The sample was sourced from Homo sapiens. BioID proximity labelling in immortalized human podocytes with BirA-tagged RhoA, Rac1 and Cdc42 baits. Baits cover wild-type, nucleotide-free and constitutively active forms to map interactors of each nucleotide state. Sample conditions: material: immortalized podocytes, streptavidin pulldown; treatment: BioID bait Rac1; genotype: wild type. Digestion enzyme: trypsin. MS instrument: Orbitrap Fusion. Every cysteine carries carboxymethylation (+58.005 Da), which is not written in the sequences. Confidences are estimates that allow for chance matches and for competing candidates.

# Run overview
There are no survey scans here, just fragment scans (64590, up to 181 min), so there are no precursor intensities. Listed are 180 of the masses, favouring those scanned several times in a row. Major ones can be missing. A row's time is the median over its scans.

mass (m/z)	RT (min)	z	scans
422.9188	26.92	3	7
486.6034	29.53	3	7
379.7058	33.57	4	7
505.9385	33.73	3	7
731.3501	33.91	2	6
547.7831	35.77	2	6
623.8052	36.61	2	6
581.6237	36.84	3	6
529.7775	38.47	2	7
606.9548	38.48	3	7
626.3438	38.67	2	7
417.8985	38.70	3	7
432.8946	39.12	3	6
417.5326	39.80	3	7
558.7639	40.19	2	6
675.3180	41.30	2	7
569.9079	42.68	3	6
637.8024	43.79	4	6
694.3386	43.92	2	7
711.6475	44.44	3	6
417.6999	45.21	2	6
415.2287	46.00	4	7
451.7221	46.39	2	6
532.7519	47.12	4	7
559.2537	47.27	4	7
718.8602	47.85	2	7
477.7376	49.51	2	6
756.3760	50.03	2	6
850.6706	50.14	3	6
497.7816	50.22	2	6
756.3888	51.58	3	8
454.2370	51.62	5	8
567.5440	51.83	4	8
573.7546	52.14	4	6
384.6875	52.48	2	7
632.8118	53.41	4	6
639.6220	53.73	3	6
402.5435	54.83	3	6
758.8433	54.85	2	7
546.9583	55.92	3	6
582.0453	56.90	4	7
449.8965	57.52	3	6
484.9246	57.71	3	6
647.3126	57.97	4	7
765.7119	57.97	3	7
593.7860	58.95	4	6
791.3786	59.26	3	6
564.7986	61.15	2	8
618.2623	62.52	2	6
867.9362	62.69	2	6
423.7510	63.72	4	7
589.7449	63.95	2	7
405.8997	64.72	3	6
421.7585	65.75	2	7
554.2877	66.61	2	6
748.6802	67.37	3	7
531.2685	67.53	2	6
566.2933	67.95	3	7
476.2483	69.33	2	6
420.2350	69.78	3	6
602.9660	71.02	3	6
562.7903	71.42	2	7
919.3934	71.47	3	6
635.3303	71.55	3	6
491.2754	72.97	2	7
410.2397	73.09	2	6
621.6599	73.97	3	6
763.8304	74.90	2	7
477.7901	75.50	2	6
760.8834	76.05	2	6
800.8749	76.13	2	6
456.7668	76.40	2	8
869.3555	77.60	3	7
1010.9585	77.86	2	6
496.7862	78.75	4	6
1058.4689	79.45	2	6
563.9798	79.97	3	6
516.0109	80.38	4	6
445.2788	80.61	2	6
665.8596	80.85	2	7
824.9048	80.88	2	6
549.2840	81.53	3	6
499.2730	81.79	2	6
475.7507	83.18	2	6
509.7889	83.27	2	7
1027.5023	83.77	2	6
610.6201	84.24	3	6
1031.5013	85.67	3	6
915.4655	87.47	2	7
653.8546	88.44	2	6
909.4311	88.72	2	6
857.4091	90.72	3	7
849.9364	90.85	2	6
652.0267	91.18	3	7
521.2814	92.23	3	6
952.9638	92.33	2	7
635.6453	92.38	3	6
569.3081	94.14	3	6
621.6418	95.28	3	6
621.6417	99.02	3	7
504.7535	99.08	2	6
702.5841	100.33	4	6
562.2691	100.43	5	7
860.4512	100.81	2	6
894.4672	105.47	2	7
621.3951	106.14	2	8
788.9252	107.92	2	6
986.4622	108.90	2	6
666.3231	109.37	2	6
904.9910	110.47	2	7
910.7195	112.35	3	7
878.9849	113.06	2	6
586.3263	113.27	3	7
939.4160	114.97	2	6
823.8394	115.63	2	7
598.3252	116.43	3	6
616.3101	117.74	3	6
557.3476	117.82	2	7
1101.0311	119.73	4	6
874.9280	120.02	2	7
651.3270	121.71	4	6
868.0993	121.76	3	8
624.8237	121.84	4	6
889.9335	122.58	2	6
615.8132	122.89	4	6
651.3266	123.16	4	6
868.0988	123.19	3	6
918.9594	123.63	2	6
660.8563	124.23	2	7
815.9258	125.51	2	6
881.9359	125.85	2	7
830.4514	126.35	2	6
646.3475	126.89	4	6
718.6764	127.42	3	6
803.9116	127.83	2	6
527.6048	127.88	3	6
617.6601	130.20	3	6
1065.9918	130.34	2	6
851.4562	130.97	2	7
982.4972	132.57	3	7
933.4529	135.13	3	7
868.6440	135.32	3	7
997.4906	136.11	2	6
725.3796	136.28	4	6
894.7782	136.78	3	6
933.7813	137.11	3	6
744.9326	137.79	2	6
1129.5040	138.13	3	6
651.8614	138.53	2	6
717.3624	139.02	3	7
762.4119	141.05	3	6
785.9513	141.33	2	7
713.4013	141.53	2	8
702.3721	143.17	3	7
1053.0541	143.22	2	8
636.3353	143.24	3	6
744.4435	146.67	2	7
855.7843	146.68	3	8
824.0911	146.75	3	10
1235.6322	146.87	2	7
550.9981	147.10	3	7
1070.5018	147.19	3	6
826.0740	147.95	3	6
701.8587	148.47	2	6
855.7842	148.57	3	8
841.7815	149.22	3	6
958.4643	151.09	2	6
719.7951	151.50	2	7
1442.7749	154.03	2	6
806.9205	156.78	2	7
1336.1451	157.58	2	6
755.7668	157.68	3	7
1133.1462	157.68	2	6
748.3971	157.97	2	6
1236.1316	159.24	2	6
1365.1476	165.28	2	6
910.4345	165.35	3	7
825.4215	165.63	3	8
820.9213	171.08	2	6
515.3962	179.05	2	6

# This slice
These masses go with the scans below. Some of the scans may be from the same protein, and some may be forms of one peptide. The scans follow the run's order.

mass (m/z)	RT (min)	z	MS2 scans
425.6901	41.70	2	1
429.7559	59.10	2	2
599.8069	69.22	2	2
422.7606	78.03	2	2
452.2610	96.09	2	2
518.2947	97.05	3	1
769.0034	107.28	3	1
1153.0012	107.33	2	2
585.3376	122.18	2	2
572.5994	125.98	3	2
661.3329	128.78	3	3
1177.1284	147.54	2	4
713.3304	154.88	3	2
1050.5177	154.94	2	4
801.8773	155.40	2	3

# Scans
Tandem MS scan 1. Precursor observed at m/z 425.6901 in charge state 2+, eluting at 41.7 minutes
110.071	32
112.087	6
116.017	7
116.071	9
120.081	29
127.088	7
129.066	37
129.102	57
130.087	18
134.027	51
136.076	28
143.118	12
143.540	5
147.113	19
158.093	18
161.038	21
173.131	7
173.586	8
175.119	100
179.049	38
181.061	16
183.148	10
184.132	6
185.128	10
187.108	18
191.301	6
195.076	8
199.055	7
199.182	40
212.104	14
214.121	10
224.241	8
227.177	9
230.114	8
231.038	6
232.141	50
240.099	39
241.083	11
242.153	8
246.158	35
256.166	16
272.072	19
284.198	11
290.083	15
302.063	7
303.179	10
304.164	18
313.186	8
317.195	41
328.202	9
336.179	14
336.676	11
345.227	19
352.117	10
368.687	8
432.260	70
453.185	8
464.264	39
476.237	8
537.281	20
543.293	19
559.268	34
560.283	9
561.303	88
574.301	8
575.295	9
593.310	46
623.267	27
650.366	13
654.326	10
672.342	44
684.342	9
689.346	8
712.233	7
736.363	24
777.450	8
Assigned peaks: 175.119 = y1 +R; 232.141 = y2 +G; 345.227 = y3 +L; 432.260 = y4 +S; 561.303 = y5 +E; 290.083 = b2 +CQ; 158.093 = y1-NH3; 328.202 = y3-NH3; 543.293 = y5-H2O; 672.342 = y6-NH3; 336.179 = y6-H2O(2+); 336.676 = y6-NH3(2+); 272.072 = b2-H2O; 134.027 = a1; 112.087 = R-NH3 immonium
What it could be:
1. CQESLGR: 0.99
From: Synaptotagmin-like protein 4 (SYTL4, Q96C24)

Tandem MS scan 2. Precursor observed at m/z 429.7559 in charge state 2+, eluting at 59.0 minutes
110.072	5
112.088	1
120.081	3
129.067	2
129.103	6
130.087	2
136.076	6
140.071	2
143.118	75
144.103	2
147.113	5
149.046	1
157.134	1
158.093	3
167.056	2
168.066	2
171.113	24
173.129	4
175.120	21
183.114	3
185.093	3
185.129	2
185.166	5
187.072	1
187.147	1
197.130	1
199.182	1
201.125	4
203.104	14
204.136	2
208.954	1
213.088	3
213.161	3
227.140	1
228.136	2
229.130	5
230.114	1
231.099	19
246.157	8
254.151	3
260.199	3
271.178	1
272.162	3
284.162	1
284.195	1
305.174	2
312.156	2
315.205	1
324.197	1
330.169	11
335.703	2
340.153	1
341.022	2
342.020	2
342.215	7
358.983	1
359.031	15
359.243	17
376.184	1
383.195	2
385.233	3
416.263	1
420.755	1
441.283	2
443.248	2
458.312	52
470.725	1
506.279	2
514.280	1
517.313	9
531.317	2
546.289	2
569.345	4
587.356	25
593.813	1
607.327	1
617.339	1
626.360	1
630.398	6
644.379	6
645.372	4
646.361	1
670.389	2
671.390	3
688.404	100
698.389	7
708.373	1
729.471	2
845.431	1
Assigned peaks: 175.120 = y1 +R; 246.157 = y2 +A; 359.243 = y3 +L; 458.312 = y4 +V; 587.356 = y5 +E; 688.404 = y6 +T; 171.113 = b2 +AV; 272.162 = b3 +T; 158.093 = y1-NH3; 229.130 = y2-NH3; 342.215 = y3-NH3; 441.283 = y4-NH3; 569.345 = y5-H2O; 670.389 = y6-H2O; 335.703 = y6-H2O(2+); 385.233 = y7-H2O(2+); 254.151 = b3-H2O; 383.195 = b4-H2O; 143.118 = a2; 420.755 = precursor-H2O(2+); 157.134 = int LA-CO; 173.129 = int VT-CO; 183.114 = int VT-H2O; 185.129 = int LA; 185.166 = int VL-CO; 201.125 = int VT; 203.104 = int TE-CO; 213.088 = int TE-H2O; 213.161 = int VL; 231.099 = int TE; 312.156 = int VTE-H2O; 330.169 = int VTE; 112.088 = R-NH3 immonium
What it could be:
1. AVTEVLAR: 0.99
From: Endophilin-A2 (SH3GL1, Q99961)

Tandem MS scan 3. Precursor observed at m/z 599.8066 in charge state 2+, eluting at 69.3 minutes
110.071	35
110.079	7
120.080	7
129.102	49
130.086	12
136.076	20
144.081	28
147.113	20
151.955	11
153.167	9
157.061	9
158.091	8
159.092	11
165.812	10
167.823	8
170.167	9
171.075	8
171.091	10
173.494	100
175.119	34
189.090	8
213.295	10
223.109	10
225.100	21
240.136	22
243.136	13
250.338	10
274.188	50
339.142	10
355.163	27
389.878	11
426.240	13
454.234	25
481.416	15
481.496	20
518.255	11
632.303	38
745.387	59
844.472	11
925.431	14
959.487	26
Assigned peaks: 175.119 = y1 +R; 274.188 = y2 +V; 518.255 = y4 +ED; 632.303 = y5 +N; 745.387 = y6 +L; 959.487 = y8 +DV; 240.136 = b2 +(pyro)-QK; 355.163 = b3 +D; 454.234 = b4 +V; 925.431 = b8; 158.091 = y1-NH3; 223.109 = b2-NH3; 426.240 = a4
What it could be:
1. (pyro)-QKDVLNEDVR: 0.99
From: Rho-associated protein kinase 2 (ROCK2, O75116)

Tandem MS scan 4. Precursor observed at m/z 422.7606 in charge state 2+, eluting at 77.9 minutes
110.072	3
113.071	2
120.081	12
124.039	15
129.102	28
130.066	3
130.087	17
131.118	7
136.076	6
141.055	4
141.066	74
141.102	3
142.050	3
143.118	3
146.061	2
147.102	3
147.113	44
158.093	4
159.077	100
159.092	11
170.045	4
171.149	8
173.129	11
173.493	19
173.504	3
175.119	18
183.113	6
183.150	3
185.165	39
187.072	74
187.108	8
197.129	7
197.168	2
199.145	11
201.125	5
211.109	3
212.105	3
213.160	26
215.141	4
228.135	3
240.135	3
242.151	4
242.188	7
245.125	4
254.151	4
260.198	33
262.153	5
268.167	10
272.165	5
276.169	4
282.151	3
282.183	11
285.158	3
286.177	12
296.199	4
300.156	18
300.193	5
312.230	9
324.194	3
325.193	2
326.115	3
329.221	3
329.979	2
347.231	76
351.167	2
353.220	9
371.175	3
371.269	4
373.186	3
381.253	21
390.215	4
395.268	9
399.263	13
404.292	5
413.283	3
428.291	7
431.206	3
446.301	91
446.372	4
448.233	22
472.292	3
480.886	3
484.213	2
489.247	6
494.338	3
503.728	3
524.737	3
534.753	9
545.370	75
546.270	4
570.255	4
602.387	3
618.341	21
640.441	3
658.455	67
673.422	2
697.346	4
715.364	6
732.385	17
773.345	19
Assigned peaks: 147.113 = y1 +K; 260.198 = y2 +L; 347.231 = y3 +S; 446.301 = y4 +V; 545.370 = y5 +V; 658.455 = y6 +L; 187.072 = b2 +GE; 300.156 = b3 +L; 129.102 = y1-H2O; 130.087 = y1-NH3; 242.188 = y2-H2O; 329.221 = y3-H2O; 428.291 = y4-H2O; 215.141 = y4-NH3(2+); 640.441 = y6-H2O; 282.151 = b3-H2O; 159.077 = a2; 272.165 = a3; 171.149 = int VV-CO; 173.129 = int SL-CO; 183.113 = int SL-H2O; 185.165 = int LV-CO; 187.108 = int VS; 199.145 = int VV; 201.125 = int SL; 213.160 = int LV; 268.167 = int VVS-H2O; 282.183 = int VSL-H2O; 286.177 = int VVS; 300.193 = int VSL; 312.230 = int LVV; 399.263 = int LVVS
What it could be:
1. GELVVSLK: 0.99
From: Synaptotagmin-like protein 4 (SYTL4, Q96C24)

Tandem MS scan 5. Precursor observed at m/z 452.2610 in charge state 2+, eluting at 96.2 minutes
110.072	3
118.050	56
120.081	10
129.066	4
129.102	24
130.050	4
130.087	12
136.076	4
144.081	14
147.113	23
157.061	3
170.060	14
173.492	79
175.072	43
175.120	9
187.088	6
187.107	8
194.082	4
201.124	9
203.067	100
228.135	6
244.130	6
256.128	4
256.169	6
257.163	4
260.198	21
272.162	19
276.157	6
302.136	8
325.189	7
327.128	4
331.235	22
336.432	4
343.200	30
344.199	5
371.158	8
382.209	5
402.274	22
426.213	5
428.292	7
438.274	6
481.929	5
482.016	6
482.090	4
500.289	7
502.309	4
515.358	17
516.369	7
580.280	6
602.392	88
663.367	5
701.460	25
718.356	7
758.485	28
Assigned peaks: 147.113 = y1 +K; 602.392 = y6; 701.460 = y7 +V; 203.067 = b2 +DS; 302.136 = b3 +V; 129.102 = y1-H2O; 130.087 = y1-NH3; 187.107 = y2-NH3; 175.072 = a2; 272.162 = int VTA
What it could be:
1. DSVTAILGK: 0.80
From: UPF0606 protein KIAA1549L (KIAA1549L, Q6ZVL6), if the peptide is right

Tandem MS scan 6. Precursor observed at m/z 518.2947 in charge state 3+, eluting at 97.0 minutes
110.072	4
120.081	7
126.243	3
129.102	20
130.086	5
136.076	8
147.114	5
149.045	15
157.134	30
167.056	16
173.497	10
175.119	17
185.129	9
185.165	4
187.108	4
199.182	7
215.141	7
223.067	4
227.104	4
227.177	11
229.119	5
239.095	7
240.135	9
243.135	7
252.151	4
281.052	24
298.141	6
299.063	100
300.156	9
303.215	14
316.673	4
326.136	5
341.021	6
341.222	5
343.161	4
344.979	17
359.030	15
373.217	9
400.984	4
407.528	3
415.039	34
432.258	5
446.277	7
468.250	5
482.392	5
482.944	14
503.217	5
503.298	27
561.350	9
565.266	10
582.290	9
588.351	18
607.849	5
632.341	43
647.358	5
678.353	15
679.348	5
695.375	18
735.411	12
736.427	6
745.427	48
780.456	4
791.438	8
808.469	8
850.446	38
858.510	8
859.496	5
Assigned peaks: 175.119 = y1 +R; 303.215 = y2 +K; 432.258 = y3 +E; 503.298 = y4 +A; 252.151 = y4(2+); 632.341 = y5 +E; 316.673 = y5(2+); 745.427 = y6 +L; 373.217 = y6(2+); 858.510 = y7 +L; 607.849 = y10(2+) +ENL; 240.135 = b2 +(pyro)-QK; 468.250 = b4 +VE; 582.290 = b5 +N; 695.375 = b6 +L; 808.469 = b7 +L; 565.266 = b5-NH3; 678.353 = b6-NH3; 791.438 = b7-NH3; 341.222 = int NLL; 343.161 = int VEN
What it could be:
1. (pyro)-QKVENLLLEAEKR: 0.99
From: Rho-associated protein kinase 2 (ROCK2, O75116)

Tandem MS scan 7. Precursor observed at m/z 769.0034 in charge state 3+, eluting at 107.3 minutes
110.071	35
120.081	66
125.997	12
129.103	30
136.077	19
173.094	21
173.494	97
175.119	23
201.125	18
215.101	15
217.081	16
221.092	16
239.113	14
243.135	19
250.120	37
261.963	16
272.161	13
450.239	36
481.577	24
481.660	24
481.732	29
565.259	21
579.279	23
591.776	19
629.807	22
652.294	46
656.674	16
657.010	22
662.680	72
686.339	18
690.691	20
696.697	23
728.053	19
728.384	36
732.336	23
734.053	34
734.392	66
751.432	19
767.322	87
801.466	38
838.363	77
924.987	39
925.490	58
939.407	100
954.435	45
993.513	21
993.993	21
Assigned peaks: 175.119 = y1 +R; 450.239 = y4 +STS; 565.259 = y5 +D; 652.294 = y6 +S; 767.322 = y7 +D; 838.363 = y8 +A; 939.407 = y9 +T; 272.161 = b3 +SAL; 120.081 = F immonium
What it could be:
1. SALEAESESLDSFTADSDSTSR: 0.90
From: Synaptotagmin-like protein 4 (SYTL4, Q96C24)

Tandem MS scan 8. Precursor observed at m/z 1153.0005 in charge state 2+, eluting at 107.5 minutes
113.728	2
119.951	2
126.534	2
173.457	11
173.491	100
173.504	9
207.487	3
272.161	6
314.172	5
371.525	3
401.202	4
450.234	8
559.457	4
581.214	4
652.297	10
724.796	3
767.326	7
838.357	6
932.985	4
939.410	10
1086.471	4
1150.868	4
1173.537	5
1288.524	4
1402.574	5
The same neutral mass as scan 7, in a different charge state and at about the same time. The peaks in common include scan 7's b3, y4, y6, y7, y8 and y9.
Assigned peaks: 450.234 = y4; 652.297 = y6 +SD; 767.326 = y7 +D; 838.357 = y8 +A; 939.410 = y9 +T; 1086.471 = y10 +F; 1288.524 = y12 +DS; 272.161 = b3 +SAL; 401.202 = b4 +E; 314.172 = int ALE
What it could be:
1. SALEAESESLDSFTADSDSTSR: 0.90
From: Synaptotagmin-like protein 4 (SYTL4, Q96C24)

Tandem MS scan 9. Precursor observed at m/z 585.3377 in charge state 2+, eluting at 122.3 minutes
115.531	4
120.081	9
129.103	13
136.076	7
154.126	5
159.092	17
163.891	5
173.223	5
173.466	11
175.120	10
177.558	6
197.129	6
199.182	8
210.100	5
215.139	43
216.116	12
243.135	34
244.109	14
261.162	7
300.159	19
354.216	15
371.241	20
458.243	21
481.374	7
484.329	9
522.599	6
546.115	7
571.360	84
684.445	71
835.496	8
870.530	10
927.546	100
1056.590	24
Assigned peaks: 175.120 = y1 +R; 371.241 = y3 +PV; 484.329 = y4 +L; 571.360 = y5 +S; 684.445 = y6 +L; 870.530 = y7 +W; 927.546 = y8 +G; 1056.590 = y9 +E; 243.135 = b2 +LE; 300.159 = b3 +G; 354.216 = y3-NH3; 215.139 = a2; 197.129 = int PV; 216.116 = int GW-CO; 244.109 = int GW; 159.092 = W immonium
What it could be:
1. LEGWLSLPVR: 0.99
From: Rho-associated protein kinase 2 (ROCK2, O75116)

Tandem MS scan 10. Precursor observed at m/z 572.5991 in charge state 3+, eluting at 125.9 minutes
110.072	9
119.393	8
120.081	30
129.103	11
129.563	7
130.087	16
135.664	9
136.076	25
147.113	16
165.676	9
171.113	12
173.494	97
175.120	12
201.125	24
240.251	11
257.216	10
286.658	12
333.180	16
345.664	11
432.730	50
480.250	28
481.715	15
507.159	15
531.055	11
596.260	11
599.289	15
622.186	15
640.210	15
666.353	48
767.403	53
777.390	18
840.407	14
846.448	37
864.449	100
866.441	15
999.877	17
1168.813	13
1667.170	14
Assigned peaks: 147.113 = y1 +K; 333.180 = y3 +GE; 480.250 = y4 +F; 666.353 = y6 +SV; 767.403 = y7 +T; 864.449 = y8 +P; 432.730 = y8(2+); 129.103 = y1-H2O; 130.087 = y1-NH3; 846.448 = y8-H2O; 201.125 = a2; 120.081 = F immonium
What it could be:
1. IDCFSEVPTSVFGEK: 0.90
From: Nucleolar protein 56 (NOP56, O00567)

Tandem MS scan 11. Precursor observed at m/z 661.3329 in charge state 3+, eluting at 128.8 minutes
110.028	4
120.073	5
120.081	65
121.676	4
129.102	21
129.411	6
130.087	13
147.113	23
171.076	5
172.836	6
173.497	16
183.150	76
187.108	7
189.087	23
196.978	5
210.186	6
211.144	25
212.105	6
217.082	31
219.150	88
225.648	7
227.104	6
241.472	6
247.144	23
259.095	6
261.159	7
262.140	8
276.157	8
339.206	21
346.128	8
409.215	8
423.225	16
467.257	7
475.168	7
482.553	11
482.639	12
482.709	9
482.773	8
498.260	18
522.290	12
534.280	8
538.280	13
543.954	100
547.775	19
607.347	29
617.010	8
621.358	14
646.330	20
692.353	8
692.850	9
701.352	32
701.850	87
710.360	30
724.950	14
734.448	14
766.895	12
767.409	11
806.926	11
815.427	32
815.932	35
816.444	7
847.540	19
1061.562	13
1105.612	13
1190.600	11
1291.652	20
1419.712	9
Assigned peaks: none
What it could be: no peptide assigned

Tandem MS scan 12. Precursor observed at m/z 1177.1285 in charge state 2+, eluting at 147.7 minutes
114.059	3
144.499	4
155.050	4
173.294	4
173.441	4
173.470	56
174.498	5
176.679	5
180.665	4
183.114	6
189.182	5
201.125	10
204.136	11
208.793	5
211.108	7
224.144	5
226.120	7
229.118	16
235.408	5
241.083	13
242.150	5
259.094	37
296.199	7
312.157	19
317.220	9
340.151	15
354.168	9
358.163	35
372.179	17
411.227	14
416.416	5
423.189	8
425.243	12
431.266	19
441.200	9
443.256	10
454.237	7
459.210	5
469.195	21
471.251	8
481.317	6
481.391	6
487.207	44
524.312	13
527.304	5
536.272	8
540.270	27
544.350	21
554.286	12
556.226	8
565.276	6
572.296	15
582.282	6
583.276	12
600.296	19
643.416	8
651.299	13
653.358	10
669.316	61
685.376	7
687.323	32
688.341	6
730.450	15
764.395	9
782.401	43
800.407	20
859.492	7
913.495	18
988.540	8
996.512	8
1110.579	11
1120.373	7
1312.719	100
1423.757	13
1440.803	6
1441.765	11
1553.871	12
Assigned peaks: 204.136 = y2 +GK; 317.220 = y3 +L; 431.266 = y4 +N; 544.350 = y5 +L; 643.416 = y6 +V; 730.450 = y7 +S; 859.492 = y8 +E; 988.540 = y9 +E; 1312.719 = y12 +PQV; 1553.871 = y14 +LQ; 229.118 = b2 +EV; 358.163 = b3 +E; 487.207 = b4 +E; 600.296 = b5 +I; 687.323 = b6 +S; 800.407 = b7 +L; 913.495 = b8 +L; 1423.757 = y13-NH3; 211.108 = b2-H2O; 340.151 = b3-H2O; 469.195 = b4-H2O; 582.282 = b5-H2O; 669.316 = b6-H2O; 782.401 = b7-H2O; 201.125 = a2; 459.210 = a4; 572.296 = a5; 226.120 = int QP; 241.083 = int EE-H2O; 242.150 = int LQ; 259.094 = int EE; 354.168 = int EEI-H2O; 372.179 = int EEI; 443.256 = int EISL; 471.251 = int VEEI; 583.276 = int PQVEE
What it could be:
1. EVEEISLLQPQVEESVLNLGK: 0.99
From: Nucleolar protein 56 (NOP56, O00567)

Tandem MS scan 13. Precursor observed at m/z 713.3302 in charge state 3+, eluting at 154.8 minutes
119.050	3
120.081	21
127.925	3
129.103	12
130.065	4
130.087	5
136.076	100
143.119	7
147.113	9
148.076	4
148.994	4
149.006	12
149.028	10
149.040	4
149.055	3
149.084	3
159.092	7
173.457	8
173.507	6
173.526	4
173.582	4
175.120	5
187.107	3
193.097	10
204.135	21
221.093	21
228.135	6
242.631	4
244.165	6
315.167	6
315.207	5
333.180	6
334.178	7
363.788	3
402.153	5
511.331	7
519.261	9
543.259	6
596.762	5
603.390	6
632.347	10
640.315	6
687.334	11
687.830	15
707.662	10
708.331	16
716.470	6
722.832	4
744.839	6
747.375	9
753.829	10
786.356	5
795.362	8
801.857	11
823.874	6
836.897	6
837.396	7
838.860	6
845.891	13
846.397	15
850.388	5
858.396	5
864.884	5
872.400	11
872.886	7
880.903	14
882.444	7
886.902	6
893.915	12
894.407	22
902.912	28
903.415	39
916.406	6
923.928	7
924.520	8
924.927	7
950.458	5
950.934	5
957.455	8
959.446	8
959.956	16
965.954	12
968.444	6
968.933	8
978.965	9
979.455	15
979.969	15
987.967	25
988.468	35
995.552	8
Assigned peaks: 147.113 = y1 +K; 204.135 = y2 +G; 333.180 = y3 +E; 519.261 = y4 +W; 632.347 = y5 +L; 747.375 = y6 +D; 744.839 = y12(2+); 795.362 = y13(2+) +T; 845.891 = y14(2+) +T; 902.912 = y15(2+) +N; 959.446 = y16(2+) +I; 987.967 = y17(2+) +G; 221.093 = b2 +YG; 334.178 = b3 +I; 129.103 = y1-H2O; 130.087 = y1-NH3; 187.107 = y2-NH3; 315.167 = y3-H2O; 786.356 = y13-H2O(2+); 836.897 = y14-H2O(2+); 893.915 = y15-H2O(2+); 894.407 = y15-NH3(2+); 950.458 = y16-H2O(2+); 950.934 = y16-NH3(2+); 978.965 = y17-H2O(2+); 979.455 = y17-NH3(2+); 193.097 = a2; 707.662 = precursor-NH3(3+); 228.135 = int IN; 120.081 = F immonium; 136.076 = Y immonium; 159.092 = W immonium; 837.396 = y14-H2O(2+) isotope; 846.397 = y14(2+) isotope; 903.415 = y15(2+) isotope; 959.956 = y16(2+) isotope; 988.468 = y17(2+) isotope
What it could be:
1. YGINTTDIFQTVDLWEGK, carrying a calcium ion in place of two protons (+37.947 Da) at an undetermined site: 0.90
From: Transgelin-2 (TAGLN2, P37802)

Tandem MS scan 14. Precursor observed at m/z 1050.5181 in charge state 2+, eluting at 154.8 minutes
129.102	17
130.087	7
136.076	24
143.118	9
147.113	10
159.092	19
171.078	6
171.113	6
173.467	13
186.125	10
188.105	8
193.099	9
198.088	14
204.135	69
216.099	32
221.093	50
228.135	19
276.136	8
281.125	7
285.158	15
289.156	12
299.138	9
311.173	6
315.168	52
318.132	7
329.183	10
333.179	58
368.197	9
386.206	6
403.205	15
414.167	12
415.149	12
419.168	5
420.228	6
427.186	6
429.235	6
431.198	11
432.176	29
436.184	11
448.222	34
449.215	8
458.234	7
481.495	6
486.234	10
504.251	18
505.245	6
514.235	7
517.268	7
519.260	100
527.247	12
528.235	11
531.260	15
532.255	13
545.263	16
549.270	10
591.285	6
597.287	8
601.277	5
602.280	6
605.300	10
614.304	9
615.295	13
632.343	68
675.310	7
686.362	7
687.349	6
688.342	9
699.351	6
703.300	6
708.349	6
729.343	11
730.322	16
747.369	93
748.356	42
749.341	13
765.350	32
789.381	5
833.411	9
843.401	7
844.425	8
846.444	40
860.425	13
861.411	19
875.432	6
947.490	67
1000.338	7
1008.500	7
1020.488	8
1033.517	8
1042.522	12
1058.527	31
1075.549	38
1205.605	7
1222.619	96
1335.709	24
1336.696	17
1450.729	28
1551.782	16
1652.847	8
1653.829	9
Against scan 13, the neutral mass is about 37.95 Da lighter. Recurring here: scan 13's b2, y1, y2, y3, y4, y5 and y6.
Assigned peaks: 147.113 = y1 +K; 204.135 = y2 +G; 333.179 = y3 +E; 519.260 = y4 +W; 632.343 = y5 +L; 747.369 = y6 +D; 846.444 = y7 +V; 947.490 = y8 +T; 1075.549 = y9 +Q; 1222.619 = y10 +F; 1335.709 = y11 +I; 1450.729 = y12 +D; 1551.782 = y13 +T; 1652.847 = y14 +T; 221.093 = b2 +YG; 448.222 = b4 +IN; 549.270 = b5 +T; 765.350 = b7 +TD; 129.102 = y1-H2O; 130.087 = y1-NH3; 186.125 = y2-H2O; 315.168 = y3-H2O; 1058.527 = y9-NH3; 1205.605 = y10-NH3; 875.432 = y15-NH3(2+); 431.198 = b4-NH3; 531.260 = b5-H2O; 860.425 = b8-H2O; 861.411 = b8-NH3; 193.099 = a2; 420.228 = a4; 143.118 = int GI-CO; 171.113 = int GI; 188.105 = int NT-CO; 198.088 = int NT-H2O; 216.099 = int NT; 228.135 = int IN; 276.136 = int FQ; 285.158 = int GIN; 311.173 = int INT-H2O; 318.132 = int TTD; 329.183 = int INT; 386.206 = int GINT; 429.235 = int TVDL; 432.176 = int NTTD; 486.234 = int LWEG; 504.251 = int DIFQ; 136.076 = Y immonium; 159.092 = W immonium
What it could be:
1. YGINTTDIFQTVDLWEGK: 0.99
From: Transgelin-2 (TAGLN2, P37802)

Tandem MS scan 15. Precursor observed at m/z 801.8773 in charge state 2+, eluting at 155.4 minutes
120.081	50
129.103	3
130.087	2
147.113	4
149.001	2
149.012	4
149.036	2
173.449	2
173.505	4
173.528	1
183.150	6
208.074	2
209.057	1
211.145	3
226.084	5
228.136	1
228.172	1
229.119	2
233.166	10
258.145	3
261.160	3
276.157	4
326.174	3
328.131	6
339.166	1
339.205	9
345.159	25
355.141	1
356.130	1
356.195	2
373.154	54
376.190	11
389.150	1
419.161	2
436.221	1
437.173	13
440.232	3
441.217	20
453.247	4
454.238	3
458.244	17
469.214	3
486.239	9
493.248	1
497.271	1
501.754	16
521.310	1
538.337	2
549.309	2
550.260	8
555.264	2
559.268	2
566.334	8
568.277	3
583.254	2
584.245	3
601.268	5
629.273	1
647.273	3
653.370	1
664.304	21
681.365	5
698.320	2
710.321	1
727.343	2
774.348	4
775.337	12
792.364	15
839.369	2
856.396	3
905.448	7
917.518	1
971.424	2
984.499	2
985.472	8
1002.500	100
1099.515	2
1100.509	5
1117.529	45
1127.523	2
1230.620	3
Assigned peaks: 147.113 = y1 +K; 276.157 = y2 +E; 437.173 = y3 +C; 550.260 = y4 +L; 664.304 = y5 +N; 792.364 = y6 +Q; 905.448 = y7 +L; 1002.500 = y8 +P; 501.754 = y8(2+); 1117.529 = y9 +D; 559.268 = y9(2+); 1230.620 = y10 +I; 226.084 = b2 +(pyro)-QN; 373.154 = b3 +F; 486.239 = b4 +I; 601.268 = b5 +D; 698.320 = b6 +P; 129.103 = y1-H2O; 130.087 = y1-NH3; 258.145 = y2-H2O; 419.161 = y3-H2O; 647.273 = y5-NH3; 774.348 = y6-H2O; 775.337 = y6-NH3; 984.499 = y8-H2O; 985.472 = y8-NH3; 1099.515 = y9-H2O; 1100.509 = y9-NH3; 208.074 = b2-H2O; 209.057 = b2-NH3; 355.141 = b3-H2O; 356.130 = b3-NH3; 469.214 = b4-NH3; 583.254 = b5-H2O; 584.245 = b5-NH3; 345.159 = a3; 458.244 = a4; 183.150 = int PL-CO; 211.145 = int PL; 228.136 = int NL; 229.119 = int ID; 233.166 = int FI-CO; 261.160 = int FI; 326.174 = int IDP; 339.205 = int PLQ; 356.195 = int LQN; 376.190 = int FID; 389.150 = int NLC; 453.247 = int PLQN; 566.334 = int PLQNL; 120.081 = F immonium
What it could be:
1. (pyro)-QNFIDPLQNLCEK: 0.99
From: Endophilin-A2 (SH3GL1, Q99961)

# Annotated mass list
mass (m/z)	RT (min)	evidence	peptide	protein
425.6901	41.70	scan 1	CQESLGR	SYTL4
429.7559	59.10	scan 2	AVTEVLAR	SH3GL1
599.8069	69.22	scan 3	(pyro)-QKDVLNEDVR	ROCK2
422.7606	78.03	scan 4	GELVVSLK	SYTL4
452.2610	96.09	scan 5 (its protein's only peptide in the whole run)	DSVTAILGK (uncertain)	KIAA1549L, if the peptide is right (rests on one peptide)
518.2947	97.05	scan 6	(pyro)-QKVENLLLEAEKR	ROCK2
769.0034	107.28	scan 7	SALEAESESLDSFTADSDSTSR	SYTL4
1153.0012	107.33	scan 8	SALEAESESLDSFTADSDSTSR	SYTL4
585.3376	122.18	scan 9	LEGWLSLPVR	ROCK2
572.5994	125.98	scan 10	IDCFSEVPTSVFGEK	NOP56
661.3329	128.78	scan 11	unknown	-
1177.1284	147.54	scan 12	EVEEISLLQPQVEESVLNLGK	NOP56
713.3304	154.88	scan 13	YGINTTDIFQTVDLWEGK with a calcium ion in place of two protons (+37.947 Da); the site is not settled	TAGLN2
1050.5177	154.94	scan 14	YGINTTDIFQTVDLWEGK	TAGLN2
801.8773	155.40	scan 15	(pyro)-QNFIDPLQNLCEK	SH3GL1

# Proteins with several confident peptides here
- Scans 1, 4, 7 and 8: 3 peptides of Synaptotagmin-like protein 4 (SYTL4, Q96C24). These scans cover residues 66-72, 193-214 and 497-504 of its 671 residues.
- Scans 2 and 15: 2 peptides of Endophilin-A2 (SH3GL1, Q99961). These scans cover residues 46-53 and 137-149 of its 368 residues.
- Scans 3, 6 and 9: 3 peptides of Rho-associated protein kinase 2 (ROCK2, O75116). These scans cover residues 748-760, 781-790 and 1153-1162 of its 1388 residues.
- Scans 10 and 12: 2 peptides of Nucleolar protein 56 (NOP56, O00567). These scans cover residues 21-41 and 382-396 of its 594 residues.